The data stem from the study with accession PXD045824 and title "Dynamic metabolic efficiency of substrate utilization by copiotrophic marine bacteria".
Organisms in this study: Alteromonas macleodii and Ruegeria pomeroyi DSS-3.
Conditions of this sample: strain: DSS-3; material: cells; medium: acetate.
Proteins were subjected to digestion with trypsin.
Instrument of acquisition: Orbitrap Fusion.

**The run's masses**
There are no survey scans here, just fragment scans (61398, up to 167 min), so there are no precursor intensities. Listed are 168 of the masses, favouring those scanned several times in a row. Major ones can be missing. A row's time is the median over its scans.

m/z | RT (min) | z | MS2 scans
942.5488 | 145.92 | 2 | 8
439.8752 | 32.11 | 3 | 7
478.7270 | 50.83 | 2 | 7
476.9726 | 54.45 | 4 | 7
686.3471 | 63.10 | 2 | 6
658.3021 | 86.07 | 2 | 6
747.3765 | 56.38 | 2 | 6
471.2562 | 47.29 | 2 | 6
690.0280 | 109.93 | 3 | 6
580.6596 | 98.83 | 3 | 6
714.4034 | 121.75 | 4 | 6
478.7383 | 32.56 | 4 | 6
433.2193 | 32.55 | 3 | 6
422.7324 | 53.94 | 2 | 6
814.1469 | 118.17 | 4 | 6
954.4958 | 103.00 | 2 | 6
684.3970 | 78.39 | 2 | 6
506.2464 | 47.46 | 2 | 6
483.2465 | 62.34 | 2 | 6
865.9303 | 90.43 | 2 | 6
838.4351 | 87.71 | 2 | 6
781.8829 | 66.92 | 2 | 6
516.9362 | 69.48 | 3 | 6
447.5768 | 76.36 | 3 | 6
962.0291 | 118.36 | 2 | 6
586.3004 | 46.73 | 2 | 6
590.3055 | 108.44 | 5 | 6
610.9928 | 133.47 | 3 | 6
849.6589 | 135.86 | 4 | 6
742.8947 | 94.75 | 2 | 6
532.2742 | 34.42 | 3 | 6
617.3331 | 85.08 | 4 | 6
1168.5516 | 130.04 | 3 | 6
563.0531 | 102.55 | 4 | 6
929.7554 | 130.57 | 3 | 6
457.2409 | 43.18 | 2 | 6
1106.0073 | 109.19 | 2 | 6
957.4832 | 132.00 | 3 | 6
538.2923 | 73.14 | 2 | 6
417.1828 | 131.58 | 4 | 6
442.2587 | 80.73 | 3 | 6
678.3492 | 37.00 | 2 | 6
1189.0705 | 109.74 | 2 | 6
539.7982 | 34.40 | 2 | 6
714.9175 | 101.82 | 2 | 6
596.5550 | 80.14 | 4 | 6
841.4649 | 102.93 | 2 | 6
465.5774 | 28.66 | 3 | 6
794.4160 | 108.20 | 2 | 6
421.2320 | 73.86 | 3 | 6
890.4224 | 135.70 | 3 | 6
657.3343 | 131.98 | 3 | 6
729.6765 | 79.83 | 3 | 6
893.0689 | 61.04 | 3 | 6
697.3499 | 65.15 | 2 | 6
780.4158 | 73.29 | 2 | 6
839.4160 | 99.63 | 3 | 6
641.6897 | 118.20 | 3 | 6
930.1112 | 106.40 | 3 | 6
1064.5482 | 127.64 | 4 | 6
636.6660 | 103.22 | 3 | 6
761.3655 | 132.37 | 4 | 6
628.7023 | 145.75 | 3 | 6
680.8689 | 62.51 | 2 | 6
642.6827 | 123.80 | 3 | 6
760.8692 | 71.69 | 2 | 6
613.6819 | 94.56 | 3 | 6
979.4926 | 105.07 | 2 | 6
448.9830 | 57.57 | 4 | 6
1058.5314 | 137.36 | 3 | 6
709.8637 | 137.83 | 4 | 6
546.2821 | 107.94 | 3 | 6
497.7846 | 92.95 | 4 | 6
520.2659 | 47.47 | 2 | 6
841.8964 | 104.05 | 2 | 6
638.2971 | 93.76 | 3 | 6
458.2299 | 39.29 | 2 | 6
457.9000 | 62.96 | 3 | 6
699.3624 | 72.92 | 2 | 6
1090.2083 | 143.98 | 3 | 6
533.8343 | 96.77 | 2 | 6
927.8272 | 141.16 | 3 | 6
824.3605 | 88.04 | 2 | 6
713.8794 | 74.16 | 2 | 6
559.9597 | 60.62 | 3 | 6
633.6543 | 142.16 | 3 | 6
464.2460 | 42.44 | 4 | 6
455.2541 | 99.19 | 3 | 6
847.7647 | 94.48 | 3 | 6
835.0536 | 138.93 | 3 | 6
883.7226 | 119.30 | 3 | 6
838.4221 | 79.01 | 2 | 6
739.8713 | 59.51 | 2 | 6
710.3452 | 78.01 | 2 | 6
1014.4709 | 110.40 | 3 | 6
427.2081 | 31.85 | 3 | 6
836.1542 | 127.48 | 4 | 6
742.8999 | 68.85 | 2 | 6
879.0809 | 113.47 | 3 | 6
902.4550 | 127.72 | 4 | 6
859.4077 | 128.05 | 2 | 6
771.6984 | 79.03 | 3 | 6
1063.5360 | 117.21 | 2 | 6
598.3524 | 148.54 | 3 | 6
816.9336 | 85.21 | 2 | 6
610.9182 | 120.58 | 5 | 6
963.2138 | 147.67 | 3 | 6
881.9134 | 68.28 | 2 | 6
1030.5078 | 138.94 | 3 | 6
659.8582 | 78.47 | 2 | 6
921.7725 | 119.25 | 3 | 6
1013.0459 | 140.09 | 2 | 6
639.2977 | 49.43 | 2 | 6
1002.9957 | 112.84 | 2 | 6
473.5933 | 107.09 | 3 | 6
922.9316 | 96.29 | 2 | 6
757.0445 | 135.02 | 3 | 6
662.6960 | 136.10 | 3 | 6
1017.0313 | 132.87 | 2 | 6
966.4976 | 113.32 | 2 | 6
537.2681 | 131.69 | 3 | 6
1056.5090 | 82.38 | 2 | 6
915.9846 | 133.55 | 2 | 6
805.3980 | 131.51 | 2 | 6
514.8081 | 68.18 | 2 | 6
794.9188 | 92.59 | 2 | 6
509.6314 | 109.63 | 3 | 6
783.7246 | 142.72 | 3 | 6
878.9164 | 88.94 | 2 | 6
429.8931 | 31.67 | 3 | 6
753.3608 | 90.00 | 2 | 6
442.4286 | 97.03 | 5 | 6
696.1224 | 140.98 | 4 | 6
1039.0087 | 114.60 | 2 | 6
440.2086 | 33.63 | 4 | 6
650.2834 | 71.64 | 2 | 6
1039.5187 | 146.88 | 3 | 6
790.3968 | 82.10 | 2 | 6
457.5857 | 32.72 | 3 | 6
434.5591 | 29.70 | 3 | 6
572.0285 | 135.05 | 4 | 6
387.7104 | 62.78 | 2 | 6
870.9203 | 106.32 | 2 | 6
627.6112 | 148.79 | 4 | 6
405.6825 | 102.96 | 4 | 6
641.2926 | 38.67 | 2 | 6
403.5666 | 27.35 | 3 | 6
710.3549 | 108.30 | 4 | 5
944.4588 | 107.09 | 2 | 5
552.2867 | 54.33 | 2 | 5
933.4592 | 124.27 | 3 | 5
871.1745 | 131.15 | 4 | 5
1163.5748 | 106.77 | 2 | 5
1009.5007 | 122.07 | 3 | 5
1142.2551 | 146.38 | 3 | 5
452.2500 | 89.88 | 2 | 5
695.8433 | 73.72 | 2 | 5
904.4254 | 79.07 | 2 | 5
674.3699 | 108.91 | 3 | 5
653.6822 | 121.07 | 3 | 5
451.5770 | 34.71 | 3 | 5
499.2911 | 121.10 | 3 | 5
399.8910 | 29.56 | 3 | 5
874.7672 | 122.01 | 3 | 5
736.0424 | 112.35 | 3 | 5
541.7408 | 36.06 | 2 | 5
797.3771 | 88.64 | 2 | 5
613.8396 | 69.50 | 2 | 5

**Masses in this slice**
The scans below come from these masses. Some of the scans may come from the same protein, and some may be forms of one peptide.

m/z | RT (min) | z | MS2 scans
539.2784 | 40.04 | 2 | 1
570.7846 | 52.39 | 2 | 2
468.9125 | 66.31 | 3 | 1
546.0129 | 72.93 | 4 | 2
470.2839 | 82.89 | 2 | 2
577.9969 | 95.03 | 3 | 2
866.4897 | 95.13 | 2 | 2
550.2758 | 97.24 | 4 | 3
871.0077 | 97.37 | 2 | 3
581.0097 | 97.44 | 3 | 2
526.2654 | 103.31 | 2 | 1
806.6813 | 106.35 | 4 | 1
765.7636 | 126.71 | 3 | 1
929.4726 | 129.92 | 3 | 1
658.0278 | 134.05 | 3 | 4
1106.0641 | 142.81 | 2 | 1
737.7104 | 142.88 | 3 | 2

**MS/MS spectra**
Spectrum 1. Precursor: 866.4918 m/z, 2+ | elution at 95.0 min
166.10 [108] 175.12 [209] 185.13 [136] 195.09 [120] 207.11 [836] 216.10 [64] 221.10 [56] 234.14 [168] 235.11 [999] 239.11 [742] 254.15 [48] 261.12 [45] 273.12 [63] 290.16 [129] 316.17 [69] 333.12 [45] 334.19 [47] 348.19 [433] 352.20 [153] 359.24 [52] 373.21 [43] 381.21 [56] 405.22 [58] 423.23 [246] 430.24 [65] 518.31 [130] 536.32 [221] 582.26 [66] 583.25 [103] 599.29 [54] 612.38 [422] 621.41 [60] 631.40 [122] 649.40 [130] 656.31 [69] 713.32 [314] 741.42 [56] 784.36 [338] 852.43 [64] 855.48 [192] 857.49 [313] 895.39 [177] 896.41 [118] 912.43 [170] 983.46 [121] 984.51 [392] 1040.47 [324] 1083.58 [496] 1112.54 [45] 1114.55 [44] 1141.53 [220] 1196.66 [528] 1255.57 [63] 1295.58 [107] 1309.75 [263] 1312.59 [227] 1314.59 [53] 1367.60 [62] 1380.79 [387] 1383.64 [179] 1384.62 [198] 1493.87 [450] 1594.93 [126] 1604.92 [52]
Putative peptide: HTIALLVENEPGVLAR
Estimated confidence: 99%
Peaks accounted for: y(1) = 175.12, y(3) = 359.24, y(6) = 612.38, y(7) = 741.42, y(8) = 855.48, y(9) = 984.51, y(10) = 1083.58, y(11) = 1196.66, y(12) = 1309.75, y(13) = 1380.79, y(14) = 1493.87, y(15) = 1594.93, b(2) = 239.11, b(3) = 352.20, b(4) = 423.23, b(5) = 536.32, b(6) = 649.40, b(2)-H2O = 221.10, b(3)-H2O = 334.19, b(4)-H2O = 405.22, b(5)-H2O = 518.31, b(6)-H2O = 631.40, a(6) = 621.41, precursor-H2O²⁺ = 857.49, int. IA = 185.13, int. PGV = 254.15

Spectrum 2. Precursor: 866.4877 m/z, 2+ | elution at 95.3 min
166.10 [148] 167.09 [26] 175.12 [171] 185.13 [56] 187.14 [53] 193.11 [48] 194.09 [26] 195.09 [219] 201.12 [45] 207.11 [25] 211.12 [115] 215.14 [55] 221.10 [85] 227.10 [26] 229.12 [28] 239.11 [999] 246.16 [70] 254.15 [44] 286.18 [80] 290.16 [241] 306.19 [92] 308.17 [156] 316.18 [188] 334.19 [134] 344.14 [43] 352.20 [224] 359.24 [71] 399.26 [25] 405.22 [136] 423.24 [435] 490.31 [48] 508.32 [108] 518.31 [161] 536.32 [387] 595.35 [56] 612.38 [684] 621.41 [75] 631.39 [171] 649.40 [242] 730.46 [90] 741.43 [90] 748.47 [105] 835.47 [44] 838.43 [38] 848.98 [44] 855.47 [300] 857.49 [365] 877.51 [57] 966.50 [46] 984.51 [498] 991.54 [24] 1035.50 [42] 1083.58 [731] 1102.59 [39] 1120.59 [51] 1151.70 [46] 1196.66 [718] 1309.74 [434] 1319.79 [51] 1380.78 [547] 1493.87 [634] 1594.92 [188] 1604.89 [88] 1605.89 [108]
The same precursor as scan 1 and at about the same time. Shared peaks include that scan's y(8), y(9), y(10), y(11), y(12), y(13), y(14) and y(15).
Putative peptide: HTIALLVENEPGVLAR
Estimated confidence: 99%
Peaks accounted for: y(1) = 175.12, y(2) = 246.16, y(3) = 359.24, y(6) = 612.38, y(7) = 741.43, y(8) = 855.47, y(9) = 984.51, y(10) = 1083.58, y(11) = 1196.66, y(12) = 1309.74, y(13) = 1380.78, y(14) = 1493.87, y(15) = 1594.92, b(2) = 239.11, b(3) = 352.20, b(4) = 423.24, b(5) = 536.32, b(6) = 649.40, b(7) = 748.47, b(8) = 877.51, b(10) = 1120.59, y(6)-NH3 = 595.35, y(8)-NH3 = 838.43, y(9)-H2O = 966.50, b(2)-H2O = 221.10, b(3)-H2O = 334.19, b(4)-H2O = 405.22, b(5)-H2O = 518.31, b(6)-H2O = 631.39, b(7)-H2O = 730.46, b(10)-H2O = 1102.59, a(2) = 211.12, a(5) = 508.32, a(6) = 621.41, precursor-H2O²⁺ = 857.49, int. IA = 185.13, int. TI-CO = 187.14, int. VE-CO = 201.12, int. TI = 215.14, int. EP = 227.10, int. VE = 229.12, int. PGV = 254.15, int. TIA = 286.18, int. TIAL = 399.26

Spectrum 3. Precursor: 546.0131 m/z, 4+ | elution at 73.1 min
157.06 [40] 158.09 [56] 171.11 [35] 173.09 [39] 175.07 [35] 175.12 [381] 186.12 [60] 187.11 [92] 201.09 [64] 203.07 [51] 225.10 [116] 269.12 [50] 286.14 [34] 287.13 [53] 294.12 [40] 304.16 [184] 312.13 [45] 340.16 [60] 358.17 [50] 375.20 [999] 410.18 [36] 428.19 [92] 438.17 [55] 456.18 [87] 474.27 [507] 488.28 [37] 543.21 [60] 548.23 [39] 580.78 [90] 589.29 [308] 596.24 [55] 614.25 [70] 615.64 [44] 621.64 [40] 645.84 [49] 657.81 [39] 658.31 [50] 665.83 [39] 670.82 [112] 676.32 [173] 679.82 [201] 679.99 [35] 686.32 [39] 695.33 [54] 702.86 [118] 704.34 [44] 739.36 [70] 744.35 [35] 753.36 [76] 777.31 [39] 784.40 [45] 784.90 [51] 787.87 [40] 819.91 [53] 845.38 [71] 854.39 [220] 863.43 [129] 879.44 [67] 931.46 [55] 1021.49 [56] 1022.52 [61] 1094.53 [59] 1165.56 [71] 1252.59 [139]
Putative peptide: GSSSHSAYNLRPTFSDVAER
Estimated confidence: 99%
Peaks accounted for: y(1) = 175.12, y(2) = 304.16, y(3) = 375.20, y(4) = 474.27, y(5) = 589.29, y(6) = 676.32, y(9) = 1021.49, y(11)²⁺ = 645.84, y(12)²⁺ = 702.86, y(13)²⁺ = 784.40, y(14)²⁺ = 819.91, y(15)²⁺ = 863.43, y(16)³⁺ = 621.64, b(5) = 456.18, b(6) = 543.21, b(7) = 614.25, b(8) = 777.31, b(11)²⁺ = 580.78, b(13)²⁺ = 679.82, b(14)²⁺ = 753.36, b(16)²⁺ = 854.39, y(1)-NH3 = 158.09, y(2)-NH3 = 287.13, y(3)-NH3 = 358.17, y(5)-H2O²⁺ = 286.14, y(6)-H2O = 658.31, b(5)-H2O = 438.17, b(7)-H2O = 596.24, b(13)-H2O²⁺ = 670.82, b(14)-H2O²⁺ = 744.35, b(15)-H2O²⁺ = 787.87, b(16)-H2O²⁺ = 845.38, a(5) = 428.19, int. SS-H2O = 157.06, int. VA = 171.11, int. AE-CO = 173.09, int. SS = 175.07, int. AE = 201.09, int. SD = 203.07, int. SH = 225.10, int. SSH-H2O = 294.12, int. SSH = 312.13, int. PTFSD = 548.23, y(13)²⁺ isotope = 784.90

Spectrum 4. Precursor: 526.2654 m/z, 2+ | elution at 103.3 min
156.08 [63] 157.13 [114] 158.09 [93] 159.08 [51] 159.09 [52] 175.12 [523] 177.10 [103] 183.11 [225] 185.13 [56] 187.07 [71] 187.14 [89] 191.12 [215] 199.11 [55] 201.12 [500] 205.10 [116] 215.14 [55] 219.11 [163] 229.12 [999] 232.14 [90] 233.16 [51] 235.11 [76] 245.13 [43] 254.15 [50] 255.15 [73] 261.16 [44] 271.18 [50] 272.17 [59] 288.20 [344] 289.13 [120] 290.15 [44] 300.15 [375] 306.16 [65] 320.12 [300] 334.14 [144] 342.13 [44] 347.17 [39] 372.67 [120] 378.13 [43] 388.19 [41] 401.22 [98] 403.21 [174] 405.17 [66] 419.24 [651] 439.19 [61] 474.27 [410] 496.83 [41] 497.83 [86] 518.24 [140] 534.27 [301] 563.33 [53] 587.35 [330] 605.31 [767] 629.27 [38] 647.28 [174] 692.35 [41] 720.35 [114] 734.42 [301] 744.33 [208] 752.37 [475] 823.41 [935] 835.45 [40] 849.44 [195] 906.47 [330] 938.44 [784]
Putative peptide: IDAFADLMR
Estimated confidence: 99%
Peaks accounted for: y(1) = 175.12, y(2) = 306.16, y(3) = 419.24, y(4) = 534.27, y(5) = 605.31, y(6) = 752.37, y(7) = 823.41, y(8) = 938.44, b(2) = 229.12, b(3) = 300.15, y(1)-NH3 = 158.09, y(2)-NH3 = 289.13, a(2) = 201.12, int. DA-CO = 159.08, int. DA = 187.07, int. AF-CO = 191.12, int. AF = 219.11, int. LM = 245.13, int. AFA = 290.15, int. DAF = 334.14

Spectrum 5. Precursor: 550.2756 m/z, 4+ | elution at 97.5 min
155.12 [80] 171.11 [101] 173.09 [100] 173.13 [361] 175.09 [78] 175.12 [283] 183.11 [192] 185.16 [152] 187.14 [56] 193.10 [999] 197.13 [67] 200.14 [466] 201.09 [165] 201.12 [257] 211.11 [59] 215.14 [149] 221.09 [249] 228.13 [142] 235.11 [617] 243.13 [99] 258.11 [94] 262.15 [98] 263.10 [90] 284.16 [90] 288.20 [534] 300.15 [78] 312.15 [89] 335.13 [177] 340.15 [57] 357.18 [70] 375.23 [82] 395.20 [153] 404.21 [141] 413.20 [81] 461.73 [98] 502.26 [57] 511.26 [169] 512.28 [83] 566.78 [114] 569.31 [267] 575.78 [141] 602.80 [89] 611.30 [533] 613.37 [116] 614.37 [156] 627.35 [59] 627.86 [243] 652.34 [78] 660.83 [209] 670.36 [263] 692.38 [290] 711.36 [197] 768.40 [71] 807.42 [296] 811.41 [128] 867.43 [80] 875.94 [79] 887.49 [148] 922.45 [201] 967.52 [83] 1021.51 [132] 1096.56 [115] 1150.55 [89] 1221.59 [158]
Putative peptide: GYNIESLTVAEVDHTGHLSR
Estimated confidence: 99%
Peaks accounted for: y(1) = 175.12, y(2) = 262.15, y(3) = 375.23, y(5) = 569.31, y(6) = 670.36, y(7) = 807.42, y(7)²⁺ = 404.21, y(8) = 922.45, y(8)²⁺ = 461.73, y(9) = 1021.51, y(9)²⁺ = 511.26, y(10) = 1150.55, y(10)²⁺ = 575.78, y(11) = 1221.59, y(11)²⁺ = 611.30, y(12)²⁺ = 660.83, y(13)²⁺ = 711.36, y(15)²⁺ = 811.41, y(16)²⁺ = 875.94, b(2) = 221.09, b(3) = 335.13, y(9)-H2O²⁺ = 502.26, y(10)-H2O²⁺ = 566.78, a(2) = 193.10, int. VA = 171.11, int. AE-CO = 173.09, int. SL-CO = 173.13, int. SL-H2O = 183.11, int. LT-CO = 187.14, int. LT-H2O = 197.13, int. NI-CO = 200.14, int. AE = 201.09, int. SL = 201.12, int. LT = 215.14, int. NI = 228.13, int. IE = 243.13, int. VAE = 300.15, int. NIE = 357.18, int. GHLS = 395.20

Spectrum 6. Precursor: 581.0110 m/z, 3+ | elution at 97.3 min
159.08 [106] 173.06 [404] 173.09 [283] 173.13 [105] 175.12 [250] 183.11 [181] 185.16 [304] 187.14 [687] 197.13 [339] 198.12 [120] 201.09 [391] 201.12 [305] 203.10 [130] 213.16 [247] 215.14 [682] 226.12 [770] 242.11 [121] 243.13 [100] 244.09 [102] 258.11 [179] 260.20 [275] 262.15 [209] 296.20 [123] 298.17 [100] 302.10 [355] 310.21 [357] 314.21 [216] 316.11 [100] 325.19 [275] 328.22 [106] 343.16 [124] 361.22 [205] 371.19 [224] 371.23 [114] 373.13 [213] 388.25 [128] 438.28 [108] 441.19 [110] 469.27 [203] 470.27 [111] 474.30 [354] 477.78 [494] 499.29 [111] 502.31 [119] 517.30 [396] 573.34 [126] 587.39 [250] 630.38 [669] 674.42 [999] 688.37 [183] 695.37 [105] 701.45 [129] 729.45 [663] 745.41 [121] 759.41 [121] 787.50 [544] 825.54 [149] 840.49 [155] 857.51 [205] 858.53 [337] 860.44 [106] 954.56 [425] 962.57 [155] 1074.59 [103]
Putative peptide: ITIVTTGTPQVIEQIK
Estimated confidence: 90%
Peaks accounted for: y(2) = 260.20, y(3) = 388.25, y(4) = 517.30, y(5) = 630.38, y(6) = 729.45, y(7) = 857.51, y(8) = 954.56, y(8)²⁺ = 477.78, b(2) = 215.14, b(3) = 328.22, y(3)-NH3 = 371.23, y(4)-H2O = 499.29, y(8)-NH3²⁺ = 469.27, b(2)-H2O = 197.13, b(3)-H2O = 310.21, a(2) = 187.14, int. TIV-H2O = 296.20, int. TIV = 314.21, int. PQV = 325.19, int. IEQ = 371.19, int. PQVIEQ = 695.37
Apparently also in the isolation window: GDEALSLLVSR, charge 2, m/z 580.32; its peaks: b(2) = 173.06, y(1) = 175.12, y(2) = 262.15, b(3) = 302.10, y(3) = 361.22, b(4) = 373.13, y(4) = 474.30, y(6) = 674.42, y(7) = 787.50, y(8) = 858.53

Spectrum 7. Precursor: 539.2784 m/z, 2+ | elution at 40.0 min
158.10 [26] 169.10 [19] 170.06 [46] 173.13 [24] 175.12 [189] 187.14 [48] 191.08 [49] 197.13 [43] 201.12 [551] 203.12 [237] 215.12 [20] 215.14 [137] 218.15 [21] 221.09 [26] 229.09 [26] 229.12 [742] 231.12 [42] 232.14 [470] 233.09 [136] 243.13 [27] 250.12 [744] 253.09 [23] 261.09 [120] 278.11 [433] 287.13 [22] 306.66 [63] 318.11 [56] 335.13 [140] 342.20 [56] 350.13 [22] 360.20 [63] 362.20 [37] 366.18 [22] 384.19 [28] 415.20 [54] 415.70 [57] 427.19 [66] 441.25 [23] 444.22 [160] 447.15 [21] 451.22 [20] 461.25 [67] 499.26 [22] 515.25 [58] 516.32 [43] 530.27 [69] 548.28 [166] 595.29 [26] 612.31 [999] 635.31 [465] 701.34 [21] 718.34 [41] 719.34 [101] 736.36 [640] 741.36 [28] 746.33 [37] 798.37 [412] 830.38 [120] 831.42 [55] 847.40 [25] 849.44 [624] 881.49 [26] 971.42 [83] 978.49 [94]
Putative peptide: VELTSSTGQR
Estimated confidence: 99%
Peaks accounted for: y(1) = 175.12, y(3) = 360.20, y(4) = 461.25, y(5) = 548.28, y(6) = 635.31, y(7) = 736.36, y(8) = 849.44, y(9) = 978.49, b(2) = 229.12, b(3) = 342.20, y(4)-NH3 = 444.22, y(7)-H2O = 718.34, a(2) = 201.12, precursor-H2O²⁺ = 530.27, int. LT-CO = 187.14, int. LT-H2O = 197.13, int. LT = 215.14, int. EL = 243.13, int. TGQ = 287.13
Apparently also in the isolation window: NYGEPAPDGR, charge 2, m/z 538.24; its peaks: y(2) = 232.14, b(2) = 278.11, b(3) = 335.13, y(5) = 515.25, y(6) = 612.31, y(7) = 741.36, y(8) = 798.37

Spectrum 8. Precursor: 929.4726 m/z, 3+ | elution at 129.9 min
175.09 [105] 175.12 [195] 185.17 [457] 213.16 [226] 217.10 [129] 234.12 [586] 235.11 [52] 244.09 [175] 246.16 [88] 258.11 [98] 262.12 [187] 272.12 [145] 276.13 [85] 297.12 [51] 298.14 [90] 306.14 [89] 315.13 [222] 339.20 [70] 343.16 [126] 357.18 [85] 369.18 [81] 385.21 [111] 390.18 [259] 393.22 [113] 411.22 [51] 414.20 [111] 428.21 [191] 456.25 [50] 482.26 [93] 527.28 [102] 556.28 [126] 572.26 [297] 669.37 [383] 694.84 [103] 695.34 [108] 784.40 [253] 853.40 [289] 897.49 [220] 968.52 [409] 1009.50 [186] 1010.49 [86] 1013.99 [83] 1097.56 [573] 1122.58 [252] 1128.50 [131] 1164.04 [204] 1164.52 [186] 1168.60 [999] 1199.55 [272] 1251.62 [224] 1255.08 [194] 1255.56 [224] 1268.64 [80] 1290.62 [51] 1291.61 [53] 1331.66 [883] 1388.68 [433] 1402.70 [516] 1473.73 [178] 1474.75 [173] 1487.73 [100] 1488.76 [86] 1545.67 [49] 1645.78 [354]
Putative peptide: unidentified
Some peaks fit a peptide that may have been co-isolated: NFQAADDFEDFVHELRPPSPPTEE, charge 3, m/z 929.75; its peaks: b(2) = 262.12, b(3) = 390.18, y(5) = 572.26, y(8) = 853.40, y(9) = 1009.50, y(10) = 1122.58, y(11) = 1251.62, y(12) = 1388.68

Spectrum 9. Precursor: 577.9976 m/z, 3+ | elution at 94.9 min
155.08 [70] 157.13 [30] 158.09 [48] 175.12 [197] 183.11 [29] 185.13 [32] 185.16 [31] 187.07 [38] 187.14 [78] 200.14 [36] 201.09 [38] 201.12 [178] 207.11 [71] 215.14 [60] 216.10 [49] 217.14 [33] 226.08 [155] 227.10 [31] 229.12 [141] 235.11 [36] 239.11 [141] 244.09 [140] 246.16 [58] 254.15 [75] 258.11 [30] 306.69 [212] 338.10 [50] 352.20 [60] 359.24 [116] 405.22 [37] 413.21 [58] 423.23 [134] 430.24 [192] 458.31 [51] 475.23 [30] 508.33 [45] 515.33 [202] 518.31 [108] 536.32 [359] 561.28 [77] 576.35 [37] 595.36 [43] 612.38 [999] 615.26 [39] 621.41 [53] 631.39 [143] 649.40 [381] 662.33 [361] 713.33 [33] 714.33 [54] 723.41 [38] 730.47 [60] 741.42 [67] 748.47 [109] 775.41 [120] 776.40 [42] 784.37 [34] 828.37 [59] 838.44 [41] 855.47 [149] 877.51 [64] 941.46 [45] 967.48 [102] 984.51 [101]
Same neutral mass as scan 1, at another charge and at about the same time. Shared peaks include that scan's b(5), b(6), y(1), y(3), y(6), y(7), y(8) and y(9).
Putative peptide: HTIALLVENEPGVLAR
Estimated confidence: 99%
Peaks accounted for: y(1) = 175.12, y(2) = 246.16, y(3) = 359.24, y(4) = 458.31, y(5) = 515.33, y(6) = 612.38, y(6)²⁺ = 306.69, y(7) = 741.42, y(8) = 855.47, y(9) = 984.51, b(2) = 239.11, b(3) = 352.20, b(4) = 423.23, b(5) = 536.32, b(6) = 649.40, b(7) = 748.47, b(8) = 877.51, y(1)-NH3 = 158.09, y(7)-H2O = 723.41, y(8)-NH3 = 838.44, y(9)-NH3 = 967.48, b(4)-H2O = 405.22, b(5)-H2O = 518.31, b(6)-H2O = 631.39, a(5) = 508.33, a(6) = 621.41, int. PG = 155.08, int. IA-CO = 157.13, int. IA = 185.13, int. TI-CO = 187.14, int. VE-CO = 201.12, int. TI = 215.14, int. EN-CO = 216.10, int. EN-H2O = 226.08, int. EP = 227.10, int. VE = 229.12, int. EN = 244.09, int. PGV = 254.15

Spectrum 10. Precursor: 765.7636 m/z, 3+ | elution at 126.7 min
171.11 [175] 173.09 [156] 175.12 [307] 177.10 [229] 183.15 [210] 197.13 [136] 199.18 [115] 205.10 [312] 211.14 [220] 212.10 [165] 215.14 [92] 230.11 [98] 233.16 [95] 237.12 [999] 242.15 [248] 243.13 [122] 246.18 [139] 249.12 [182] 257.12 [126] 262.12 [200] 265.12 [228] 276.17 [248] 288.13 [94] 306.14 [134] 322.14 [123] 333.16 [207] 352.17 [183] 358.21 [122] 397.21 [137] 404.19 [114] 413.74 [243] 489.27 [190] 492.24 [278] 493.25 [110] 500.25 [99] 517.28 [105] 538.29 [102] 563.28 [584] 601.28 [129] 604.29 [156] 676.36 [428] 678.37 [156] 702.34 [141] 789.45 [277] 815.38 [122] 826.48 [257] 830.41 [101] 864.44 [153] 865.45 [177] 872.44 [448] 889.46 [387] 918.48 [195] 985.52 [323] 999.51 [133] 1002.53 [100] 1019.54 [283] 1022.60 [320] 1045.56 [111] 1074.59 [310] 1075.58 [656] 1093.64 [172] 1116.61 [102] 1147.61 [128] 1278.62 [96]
Putative peptide: VAALLSGDVDFIAPVPPTDLKR isolated at M+1
Estimated confidence: 80%
Peaks accounted for: y(1) = 175.12, y(7)²⁺ = 413.74, y(9) = 1022.60, y(10) = 1093.64, b(2) = 171.11, b(3) = 242.15
Apparently also in the isolation window: FNAALTQISAMQTELLASETR, charge 3, m/z 765.73; its peaks: b(2) = 262.12, y(2) = 276.17, b(3) = 333.16, b(4) = 404.19, y(4) = 492.24, b(5) = 517.28, y(5) = 563.28, y(6) = 676.36, y(7) = 789.45, y(9) = 1019.54

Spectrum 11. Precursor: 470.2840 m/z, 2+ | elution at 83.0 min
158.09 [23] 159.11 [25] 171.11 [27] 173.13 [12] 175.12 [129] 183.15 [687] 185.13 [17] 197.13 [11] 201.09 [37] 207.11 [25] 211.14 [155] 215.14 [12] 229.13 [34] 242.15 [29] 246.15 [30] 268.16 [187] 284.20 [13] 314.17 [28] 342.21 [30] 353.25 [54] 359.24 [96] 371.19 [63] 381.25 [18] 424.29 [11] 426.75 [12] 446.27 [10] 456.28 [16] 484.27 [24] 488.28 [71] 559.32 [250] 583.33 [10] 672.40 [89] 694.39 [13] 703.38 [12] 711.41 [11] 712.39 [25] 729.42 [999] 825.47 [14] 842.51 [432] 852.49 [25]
Putative peptide: PLGLAEIAR
Estimated confidence: 99%
Peaks accounted for: y(1) = 175.12, y(2) = 246.15, y(3) = 359.24, y(4) = 488.28, y(5) = 559.32, y(6) = 672.40, y(7) = 729.42, y(8) = 842.51, b(2) = 211.14, b(3) = 268.16, b(4) = 381.25, y(1)-NH3 = 158.09, y(2)-NH3 = 229.13, y(3)-NH3 = 342.21, y(7)-H2O = 711.41, y(7)-NH3 = 712.39, y(8)-NH3 = 825.47, a(2) = 183.15, a(4) = 353.25, int. LG = 171.11, int. LA = 185.13, int. AE = 201.09, int. GLA = 242.15, int. LGL = 284.20, int. LAE = 314.17, int. GLAE = 371.19

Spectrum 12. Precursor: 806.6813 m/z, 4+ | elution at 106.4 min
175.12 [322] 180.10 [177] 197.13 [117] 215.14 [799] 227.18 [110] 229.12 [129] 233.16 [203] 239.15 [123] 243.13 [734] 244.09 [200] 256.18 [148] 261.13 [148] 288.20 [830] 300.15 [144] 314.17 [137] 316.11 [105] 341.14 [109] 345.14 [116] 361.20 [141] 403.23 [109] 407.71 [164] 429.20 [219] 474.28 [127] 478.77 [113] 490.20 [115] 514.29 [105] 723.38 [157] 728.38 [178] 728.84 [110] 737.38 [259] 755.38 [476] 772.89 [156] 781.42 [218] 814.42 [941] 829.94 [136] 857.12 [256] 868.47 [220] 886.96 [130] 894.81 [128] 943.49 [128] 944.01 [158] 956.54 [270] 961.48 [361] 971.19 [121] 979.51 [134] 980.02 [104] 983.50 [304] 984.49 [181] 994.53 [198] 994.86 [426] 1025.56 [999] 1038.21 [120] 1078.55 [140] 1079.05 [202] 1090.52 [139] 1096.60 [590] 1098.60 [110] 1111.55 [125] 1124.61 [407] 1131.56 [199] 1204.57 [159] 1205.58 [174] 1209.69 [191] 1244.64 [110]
Putative peptide: LEADLIGQRPQDVTVGQGHLAPLSPIDDIR
Estimated confidence: 90%
Peaks accounted for: y(1) = 175.12, y(2) = 288.20, y(3) = 403.23, y(9) = 1025.56, y(10) = 1096.60, y(11) = 1209.69, y(24)³⁺ = 857.12, y(25)³⁺ = 894.81, y(28)³⁺ = 994.53, b(2) = 243.13, b(3) = 314.17, b(4) = 429.20, b(28)³⁺ = 979.51, a(2) = 215.14, int. ADL = 300.15, int. EAD = 316.11, int. PQD = 341.14, y(28)³⁺ isotope = 994.86
Apparently also in the isolation window: VRPMAAEIDQTNEFPNELWR, charge 3, m/z 806.06; its peaks: b(2) = 256.18, y(2) = 361.20, y(3) = 474.28, b(7) = 755.38, y(6) = 814.42, b(8) = 868.47, y(7) = 961.48, b(9) = 983.50, b(10) = 1111.55, y(9) = 1204.57

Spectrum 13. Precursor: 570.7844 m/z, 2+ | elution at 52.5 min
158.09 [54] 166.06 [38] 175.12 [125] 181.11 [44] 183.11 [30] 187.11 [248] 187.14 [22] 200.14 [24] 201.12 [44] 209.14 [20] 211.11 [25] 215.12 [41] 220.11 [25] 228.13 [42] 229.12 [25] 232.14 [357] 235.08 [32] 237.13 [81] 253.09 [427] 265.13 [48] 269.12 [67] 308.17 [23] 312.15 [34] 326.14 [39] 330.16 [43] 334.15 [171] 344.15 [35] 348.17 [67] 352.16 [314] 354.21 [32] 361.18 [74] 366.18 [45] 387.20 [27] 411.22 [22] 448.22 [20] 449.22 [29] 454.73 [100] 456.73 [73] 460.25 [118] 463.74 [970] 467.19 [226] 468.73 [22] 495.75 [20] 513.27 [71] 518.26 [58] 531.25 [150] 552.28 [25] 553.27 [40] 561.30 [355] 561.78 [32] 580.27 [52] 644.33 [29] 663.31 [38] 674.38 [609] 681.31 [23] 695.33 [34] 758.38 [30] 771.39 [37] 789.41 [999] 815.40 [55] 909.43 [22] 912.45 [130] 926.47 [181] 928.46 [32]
Putative peptide: DVHDLTVEGR
Estimated confidence: 99%
Peaks accounted for: y(1) = 175.12, y(2) = 232.14, y(3) = 361.18, y(4) = 460.25, y(5) = 561.30, y(6) = 674.38, y(7) = 789.41, y(8) = 926.47, y(8)²⁺ = 463.74, y(9)²⁺ = 513.27, b(3) = 352.16, b(4) = 467.19, b(5) = 580.27, b(6) = 681.31, b(8) = 909.43, y(1)-NH3 = 158.09, y(2)-NH3 = 215.12, y(3)-NH3 = 344.15, y(7)-H2O = 771.39, y(8)-H2O²⁺ = 454.73, b(3)-H2O = 334.15, b(6)-H2O = 663.31, a(2) = 187.11, a(5) = 552.28, precursor-H2O²⁺ = 561.78, int. TV-H2O = 183.11, int. TV = 201.12, int. VH-CO = 209.14, int. DL = 229.12, int. VH = 237.13, int. HD = 253.09, int. DLT-H2O = 312.15, int. DLT = 330.16, int. HDL = 366.18

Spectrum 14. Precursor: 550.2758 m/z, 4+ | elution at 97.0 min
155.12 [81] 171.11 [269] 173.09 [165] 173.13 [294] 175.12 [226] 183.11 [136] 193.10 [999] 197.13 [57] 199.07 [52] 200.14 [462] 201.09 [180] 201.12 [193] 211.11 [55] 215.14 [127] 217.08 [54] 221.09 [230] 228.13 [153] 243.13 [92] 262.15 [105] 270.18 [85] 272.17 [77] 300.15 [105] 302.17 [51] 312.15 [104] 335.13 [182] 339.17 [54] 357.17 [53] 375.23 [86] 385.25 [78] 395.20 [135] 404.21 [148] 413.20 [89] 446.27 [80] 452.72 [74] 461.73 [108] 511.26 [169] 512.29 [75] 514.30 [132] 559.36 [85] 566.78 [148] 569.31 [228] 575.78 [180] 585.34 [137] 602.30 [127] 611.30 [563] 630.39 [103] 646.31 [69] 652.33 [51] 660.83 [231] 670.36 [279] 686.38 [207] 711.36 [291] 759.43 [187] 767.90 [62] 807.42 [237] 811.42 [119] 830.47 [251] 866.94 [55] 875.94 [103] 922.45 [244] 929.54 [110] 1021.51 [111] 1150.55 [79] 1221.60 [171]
The same precursor as scan 5. The peaks in common include that scan's y(10), y(10)²⁺, y(11), y(11)²⁺, y(12)²⁺, y(13)²⁺, y(15)²⁺ and y(16)²⁺.
Putative peptide: GYNIESLTVAEVDHTGHLSR
Estimated confidence: 99%
Peaks accounted for: y(1) = 175.12, y(2) = 262.15, y(3) = 375.23, y(4) = 512.29, y(5) = 569.31, y(6) = 670.36, y(7) = 807.42, y(7)²⁺ = 404.21, y(8) = 922.45, y(8)²⁺ = 461.73, y(9) = 1021.51, y(9)²⁺ = 511.26, y(10) = 1150.55, y(10)²⁺ = 575.78, y(11) = 1221.60, y(11)²⁺ = 611.30, y(12)²⁺ = 660.83, y(13)²⁺ = 711.36, y(14)²⁺ = 767.90, y(15)²⁺ = 811.42, y(16)²⁺ = 875.94, b(2) = 221.09, b(3) = 335.13, y(8)-H2O²⁺ = 452.72, y(10)-H2O²⁺ = 566.78, y(11)-H2O²⁺ = 602.30, y(16)-H2O²⁺ = 866.94, a(2) = 193.10, int. VA = 171.11, int. SL-CO = 173.13, int. SL-H2O = 183.11, int. LT-H2O = 197.13, int. ES-H2O = 199.07, int. NI-CO = 200.14, int. AE = 201.09, int. SL = 201.12, int. LT = 215.14, int. ES = 217.08, int. NI = 228.13, int. IE = 243.13, int. VAE = 300.15, int. SLT = 302.17, int. NIE-H2O = 339.17, int. NIE = 357.17
Apparently also in the isolation window: ATSAAEMAEVTAEIPR, charge 3, m/z 549.61; its peaks: b(2) = 173.09, y(2) = 272.17, y(3) = 385.25, y(4) = 514.30, y(5) = 585.34, y(6) = 686.38

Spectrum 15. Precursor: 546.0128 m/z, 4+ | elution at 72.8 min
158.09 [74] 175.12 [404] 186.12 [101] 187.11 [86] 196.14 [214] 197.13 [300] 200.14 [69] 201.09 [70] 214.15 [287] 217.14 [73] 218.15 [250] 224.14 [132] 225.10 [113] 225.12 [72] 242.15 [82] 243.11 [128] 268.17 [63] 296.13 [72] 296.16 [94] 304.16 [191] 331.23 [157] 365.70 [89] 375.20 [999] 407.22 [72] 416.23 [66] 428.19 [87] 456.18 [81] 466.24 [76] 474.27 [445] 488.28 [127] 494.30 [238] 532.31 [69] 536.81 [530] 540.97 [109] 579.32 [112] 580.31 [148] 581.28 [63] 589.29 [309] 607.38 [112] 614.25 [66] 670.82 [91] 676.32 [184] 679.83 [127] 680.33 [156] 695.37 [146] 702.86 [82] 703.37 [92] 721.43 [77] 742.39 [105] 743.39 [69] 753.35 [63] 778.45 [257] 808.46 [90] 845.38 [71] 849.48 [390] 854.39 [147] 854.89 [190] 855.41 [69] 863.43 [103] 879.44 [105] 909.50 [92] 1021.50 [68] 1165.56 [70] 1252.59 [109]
The same precursor as scan 3 and at about the same time. Recurring here: that scan's y(2), y(3), y(4), y(5), y(6), y(9), y(12)²⁺ and y(15)²⁺.
Putative peptide: GSSSHSAYNLRPTFSDVAER
Estimated confidence: 99%
Peaks accounted for: y(1) = 175.12, y(2) = 304.16, y(3) = 375.20, y(4) = 474.27, y(5) = 589.29, y(6) = 676.32, y(9) = 1021.50, y(12)²⁺ = 702.86, y(15)²⁺ = 863.43, b(5) = 456.18, b(7) = 614.25, b(13)²⁺ = 679.83, b(14)²⁺ = 753.35, b(16)²⁺ = 854.39, y(1)-NH3 = 158.09, b(13)-H2O²⁺ = 670.82, b(16)-H2O²⁺ = 845.38, a(5) = 428.19, int. HSA = 296.13, b(13)²⁺ isotope = 680.33, y(12)²⁺ isotope = 703.37, b(16)²⁺ isotope = 854.89
Apparently also in the isolation window: QLAGNIYLAK, charge 2, m/z 545.82; its peaks: y(2) = 218.15, b(2) = 242.15, y(3) = 331.23, y(4) = 494.30, y(5) = 607.38, y(7) = 778.45, y(8) = 849.48

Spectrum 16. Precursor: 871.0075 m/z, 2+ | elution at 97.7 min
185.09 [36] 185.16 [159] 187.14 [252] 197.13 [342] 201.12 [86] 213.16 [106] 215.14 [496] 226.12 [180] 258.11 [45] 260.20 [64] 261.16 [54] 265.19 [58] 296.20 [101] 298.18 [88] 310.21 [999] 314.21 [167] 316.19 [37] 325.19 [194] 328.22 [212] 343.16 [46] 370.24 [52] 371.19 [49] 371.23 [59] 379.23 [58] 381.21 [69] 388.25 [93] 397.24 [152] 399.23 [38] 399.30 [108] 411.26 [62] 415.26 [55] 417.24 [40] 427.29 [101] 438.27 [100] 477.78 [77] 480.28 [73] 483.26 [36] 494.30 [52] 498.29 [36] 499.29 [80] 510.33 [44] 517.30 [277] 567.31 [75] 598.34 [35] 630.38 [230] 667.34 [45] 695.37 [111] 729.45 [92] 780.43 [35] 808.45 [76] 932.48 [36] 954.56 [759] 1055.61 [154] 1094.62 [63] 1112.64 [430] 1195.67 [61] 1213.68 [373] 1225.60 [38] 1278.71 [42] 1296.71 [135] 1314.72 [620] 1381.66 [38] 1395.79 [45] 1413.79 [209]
Same neutral mass as scan 6, in a different charge state and at about the same time. Shared peaks include that scan's b(3), y(2), y(3), y(4), y(5), y(6), y(8) and y(8)²⁺.
Putative peptide: ITIVTTGTPQVIEQIK
Estimated confidence: 99%
Peaks accounted for: y(2) = 260.20, y(3) = 388.25, y(4) = 517.30, y(5) = 630.38, y(6) = 729.45, y(8) = 954.56, y(8)²⁺ = 477.78, y(9) = 1055.61, y(10) = 1112.64, y(11) = 1213.68, y(12) = 1314.72, y(13) = 1413.79, b(2) = 215.14, b(3) = 328.22, b(4) = 427.29, y(3)-H2O = 370.24, y(3)-NH3 = 371.23, y(4)-H2O = 499.29, y(11)-H2O = 1195.67, y(11)-H2O²⁺ = 598.34, y(12)-H2O = 1296.71, y(13)-H2O = 1395.79, b(2)-H2O = 197.13, b(3)-H2O = 310.21, b(5)-H2O = 510.33, a(2) = 187.14, a(4) = 399.30, int. IV-CO = 185.16, int. VT = 201.12, int. IV = 213.16, int. PQ = 226.12, int. EQ = 258.11, int. TIV-H2O = 296.20, int. TIV = 314.21, int. PQV = 325.19, int. IEQ = 371.19, int. TIVT = 415.26, int. PQVIE = 567.31, int. PQVIEQ = 695.37

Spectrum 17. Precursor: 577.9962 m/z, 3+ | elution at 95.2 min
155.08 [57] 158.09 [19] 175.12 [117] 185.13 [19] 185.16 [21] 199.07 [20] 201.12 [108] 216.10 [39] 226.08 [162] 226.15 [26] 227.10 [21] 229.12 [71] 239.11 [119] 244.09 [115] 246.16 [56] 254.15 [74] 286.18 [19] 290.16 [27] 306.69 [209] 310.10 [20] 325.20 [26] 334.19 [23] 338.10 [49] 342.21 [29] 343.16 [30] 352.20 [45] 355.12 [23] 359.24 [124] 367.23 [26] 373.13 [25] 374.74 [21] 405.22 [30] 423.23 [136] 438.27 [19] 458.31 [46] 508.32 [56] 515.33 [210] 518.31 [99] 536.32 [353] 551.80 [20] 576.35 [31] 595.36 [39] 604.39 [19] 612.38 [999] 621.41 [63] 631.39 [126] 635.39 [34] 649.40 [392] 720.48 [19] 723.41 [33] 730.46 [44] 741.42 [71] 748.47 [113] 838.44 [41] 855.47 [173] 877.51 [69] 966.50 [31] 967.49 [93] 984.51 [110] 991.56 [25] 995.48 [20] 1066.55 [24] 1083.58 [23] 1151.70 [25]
The same neutral mass as scan 1, at another charge and at about the same time. Shared peaks include that scan's b(6), y(1), y(3), y(6), y(7), y(8), y(9) and y(10).
Putative peptide: HTIALLVENEPGVLAR
Estimated confidence: 99%
Peaks accounted for: y(1) = 175.12, y(2) = 246.16, y(3) = 359.24, y(4) = 458.31, y(5) = 515.33, y(6) = 612.38, y(6)²⁺ = 306.69, y(7) = 741.42, y(8) = 855.47, y(9) = 984.51, y(10) = 1083.58, b(2) = 239.11, b(3) = 352.20, b(4) = 423.23, b(5) = 536.32, b(6) = 649.40, b(6)²⁺ = 325.20, b(7) = 748.47, b(7)²⁺ = 374.74, b(8) = 877.51, b(9) = 991.56, y(1)-NH3 = 158.09, y(3)-NH3 = 342.21, y(6)-NH3 = 595.36, y(7)-H2O = 723.41, y(8)-NH3 = 838.44, y(9)-H2O = 966.50, y(9)-NH3 = 967.49, y(10)-NH3 = 1066.55, b(3)-H2O = 334.19, b(4)-H2O = 405.22, b(5)-H2O = 518.31, b(6)-H2O = 631.39, b(7)-H2O = 730.46, b(10)-H2O²⁺ = 551.80, a(5) = 508.32, a(6) = 621.41, a(7) = 720.48, int. PG = 155.08, int. IA = 185.13, int. VE-CO = 201.12, int. EN-CO = 216.10, int. EN-H2O = 226.08, int. EP = 227.10, int. VE = 229.12, int. EN = 244.09, int. PGV = 254.15, int. TIA = 286.18, int. VEN = 343.16, int. ENE-H2O = 355.12, int. PGVL = 367.23, int. ENE = 373.13, int. PGVLA = 438.27

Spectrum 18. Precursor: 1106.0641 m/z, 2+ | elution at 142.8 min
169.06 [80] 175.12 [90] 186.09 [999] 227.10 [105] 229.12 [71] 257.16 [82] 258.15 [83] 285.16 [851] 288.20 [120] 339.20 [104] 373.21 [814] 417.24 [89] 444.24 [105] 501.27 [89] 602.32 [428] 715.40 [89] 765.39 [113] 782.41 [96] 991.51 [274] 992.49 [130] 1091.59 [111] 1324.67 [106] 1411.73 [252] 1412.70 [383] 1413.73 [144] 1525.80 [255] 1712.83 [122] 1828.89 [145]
Putative peptide: ANVVDSTLSSFVFEITGAPEK
Estimated confidence: 99%
Peaks accounted for: y(3) = 373.21, y(4) = 444.24, y(5) = 501.27, y(6) = 602.32, y(7) = 715.40, y(9) = 991.51, y(12) = 1324.67, y(13) = 1411.73, b(2) = 186.09, b(3) = 285.16, y(2)-H2O = 258.15, b(2)-NH3 = 169.06, b(8)-H2O = 782.41, a(3) = 257.16, int. PE = 227.10

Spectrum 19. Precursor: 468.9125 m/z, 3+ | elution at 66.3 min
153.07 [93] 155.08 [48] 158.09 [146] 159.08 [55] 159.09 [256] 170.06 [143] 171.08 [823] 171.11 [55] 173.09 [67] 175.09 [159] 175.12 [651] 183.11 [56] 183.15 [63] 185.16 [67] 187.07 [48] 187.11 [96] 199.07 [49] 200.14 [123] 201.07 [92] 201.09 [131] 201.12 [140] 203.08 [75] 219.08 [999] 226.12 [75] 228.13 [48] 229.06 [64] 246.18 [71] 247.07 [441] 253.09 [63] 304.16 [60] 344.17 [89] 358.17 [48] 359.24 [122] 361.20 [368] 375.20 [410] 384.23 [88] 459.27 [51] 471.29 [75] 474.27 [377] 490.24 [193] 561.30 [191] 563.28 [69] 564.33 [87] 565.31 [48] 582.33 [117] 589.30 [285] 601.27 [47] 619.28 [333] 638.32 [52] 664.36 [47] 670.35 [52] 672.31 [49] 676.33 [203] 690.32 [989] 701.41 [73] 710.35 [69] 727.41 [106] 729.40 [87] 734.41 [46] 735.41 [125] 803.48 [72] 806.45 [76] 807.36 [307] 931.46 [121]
Compared with scan 15, this peptide measures about 776.31 Da lighter. Shared peaks include that scan's y(1), y(2), y(3), y(4), y(5) and y(6).
Putative peptide: NLRPTFSDVAER
Estimated confidence: 99%
Peaks accounted for: y(1) = 175.12, y(2) = 304.16, y(3) = 375.20, y(4) = 474.27, y(5) = 589.30, y(6) = 676.33, b(2) = 228.13, b(3) = 384.23, b(5) = 582.33, b(6) = 729.40, b(8) = 931.46, y(1)-NH3 = 158.09, y(3)-NH3 = 358.17, b(5)-H2O = 564.33, b(5)-NH3 = 565.31, a(2) = 200.14, a(6) = 701.41

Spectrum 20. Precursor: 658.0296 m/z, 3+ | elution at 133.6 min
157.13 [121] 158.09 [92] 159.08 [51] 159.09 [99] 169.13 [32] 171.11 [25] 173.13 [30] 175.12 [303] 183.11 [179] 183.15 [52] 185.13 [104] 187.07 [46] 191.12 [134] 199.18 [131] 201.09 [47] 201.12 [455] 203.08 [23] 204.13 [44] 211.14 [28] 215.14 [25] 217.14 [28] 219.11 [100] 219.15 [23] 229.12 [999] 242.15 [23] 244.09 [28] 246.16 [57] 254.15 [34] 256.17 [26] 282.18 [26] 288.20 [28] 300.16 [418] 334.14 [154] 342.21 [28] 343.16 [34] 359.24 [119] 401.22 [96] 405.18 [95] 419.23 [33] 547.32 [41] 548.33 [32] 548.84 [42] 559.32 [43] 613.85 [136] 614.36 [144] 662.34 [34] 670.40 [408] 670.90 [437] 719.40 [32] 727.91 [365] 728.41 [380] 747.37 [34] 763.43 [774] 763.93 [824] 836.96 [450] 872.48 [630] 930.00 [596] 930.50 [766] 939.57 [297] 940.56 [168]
Against scan 4, this peptide measures about 920.55 Da heavier. Shared peaks include scan 4's b(2), b(3) and y(1).
Putative peptide: IDAFADLMRPLGLAEIAR
Estimated confidence: 99%
Peaks accounted for: y(1) = 175.12, y(2) = 246.16, y(3) = 359.24, y(5) = 559.32, y(9) = 939.57, y(10)²⁺ = 548.33, y(11)²⁺ = 613.85, y(12)²⁺ = 670.40, y(13)²⁺ = 727.91, y(14)²⁺ = 763.43, y(15)²⁺ = 836.96, y(16)²⁺ = 872.48, y(17)²⁺ = 930.00, b(2) = 229.12, b(3) = 300.16, y(1)-NH3 = 158.09, y(3)-NH3 = 342.21, y(13)-NH3²⁺ = 719.40, a(2) = 201.12, int. LA-CO = 157.13, int. DA-CO = 159.08, int. LG = 171.11, int. PL-CO = 183.15, int. LA = 185.13, int. DA = 187.07, int. AF-CO = 191.12, int. AE = 201.09, int. PL = 211.14, int. AF = 219.11, int. GLA = 242.15, int. DAF = 334.14, int. DAFA = 405.18, y(10)²⁺ isotope = 548.84, y(11)²⁺ isotope = 614.36, y(12)²⁺ isotope = 670.90, y(13)²⁺ isotope = 728.41, y(14)²⁺ isotope = 763.93, y(17)²⁺ isotope = 930.50

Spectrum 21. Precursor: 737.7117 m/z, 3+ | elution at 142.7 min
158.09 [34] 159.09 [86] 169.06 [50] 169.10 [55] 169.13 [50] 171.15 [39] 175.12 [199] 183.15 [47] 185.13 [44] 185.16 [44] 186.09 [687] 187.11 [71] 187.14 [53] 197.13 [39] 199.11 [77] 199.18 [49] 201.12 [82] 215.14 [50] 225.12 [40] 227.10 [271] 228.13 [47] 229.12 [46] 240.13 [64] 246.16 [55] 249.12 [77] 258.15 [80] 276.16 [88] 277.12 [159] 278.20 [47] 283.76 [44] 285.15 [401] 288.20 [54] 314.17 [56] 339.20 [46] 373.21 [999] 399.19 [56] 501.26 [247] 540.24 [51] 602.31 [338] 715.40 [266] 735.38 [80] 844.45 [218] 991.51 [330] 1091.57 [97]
Same neutral mass as scan 18, in a different charge state and at about the same time. The peaks in common include that scan's b(2), b(3), y(3), y(5), y(6), y(7) and y(9).
Putative peptide: ANVVDSTLSSFVFEITGAPEK
Estimated confidence: 90%
Peaks accounted for: y(2) = 276.16, y(3) = 373.21, y(3)²⁺ = 187.11, y(5) = 501.26, y(6) = 602.31, y(7) = 715.40, y(8) = 844.45, y(9) = 991.51, b(2) = 186.09, b(3) = 285.15, y(2)-H2O = 258.15, b(2)-NH3 = 169.06, a(2) = 158.09, int. AP = 169.10, int. TL-CO = 187.14, int. TL-H2O = 197.13, int. PE-CO = 199.11, int. LS = 201.12, int. TL = 215.14, int. PE = 227.10, int. FE-CO = 249.12, int. FE = 277.12, int. VVD = 314.17

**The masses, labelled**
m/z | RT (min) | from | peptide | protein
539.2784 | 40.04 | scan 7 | VELTSSTGQR | Xanthine dehydrogenase family protein, medium subunit (Q5LV71)
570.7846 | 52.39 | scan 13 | DVHDLTVEGR | ilvN
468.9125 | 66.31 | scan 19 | NLRPTFSDVAER | ilvN
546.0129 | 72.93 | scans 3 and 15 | GSSSHSAYNLRPTFSDVAER | ilvN
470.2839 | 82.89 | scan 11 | PLGLAEIAR | ilvN
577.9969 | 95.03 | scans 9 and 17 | HTIALLVENEPGVLAR | ilvN
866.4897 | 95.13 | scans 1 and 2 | HTIALLVENEPGVLAR | ilvN
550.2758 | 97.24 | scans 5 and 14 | GYNIESLTVAEVDHTGHLSR | ilvN
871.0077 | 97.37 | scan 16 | ITIVTTGTPQVIEQIK | ilvN
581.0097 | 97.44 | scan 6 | ITIVTTGTPQVIEQIK | ilvN
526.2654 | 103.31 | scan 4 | IDAFADLMR | ilvN
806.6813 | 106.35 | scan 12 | LEADLIGQRPQDVTVGQGHLAPLSPIDDIR | Xanthine dehydrogenase family protein, medium subunit (Q5LV71)
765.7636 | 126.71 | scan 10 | VAALLSGDVDFIAPVPPTDLKR isolated at M+1 (uncertain) | Oligopeptide/dipeptide ABC transporter, periplasmic substrate-binding protein (Q5LLZ1), if the peptide is right
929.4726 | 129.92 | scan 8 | unassigned | -
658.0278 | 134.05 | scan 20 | IDAFADLMRPLGLAEIAR | ilvN
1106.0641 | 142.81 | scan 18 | ANVVDSTLSSFVFEITGAPEK | ilvN
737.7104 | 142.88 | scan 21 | ANVVDSTLSSFVFEITGAPEK | ilvN

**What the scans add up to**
- Scans 1, 2, 3, 4, 5, 6, 9, 11, 13, 14, 15, 16, 17, 18, 19, 20 and 21: 10 peptides of Acetolactate synthase small subunit (ilvN, Q5LQB4). These scans cover residues 9-44, 53-88, 99-108 and 138-176 of its 186 residues.
- Scans 7 and 12: 2 peptides of Xanthine dehydrogenase family protein, medium subunit (SPO0831, Q5LV71). These scans cover residues 127-136 and 222-251 of its 275 residues.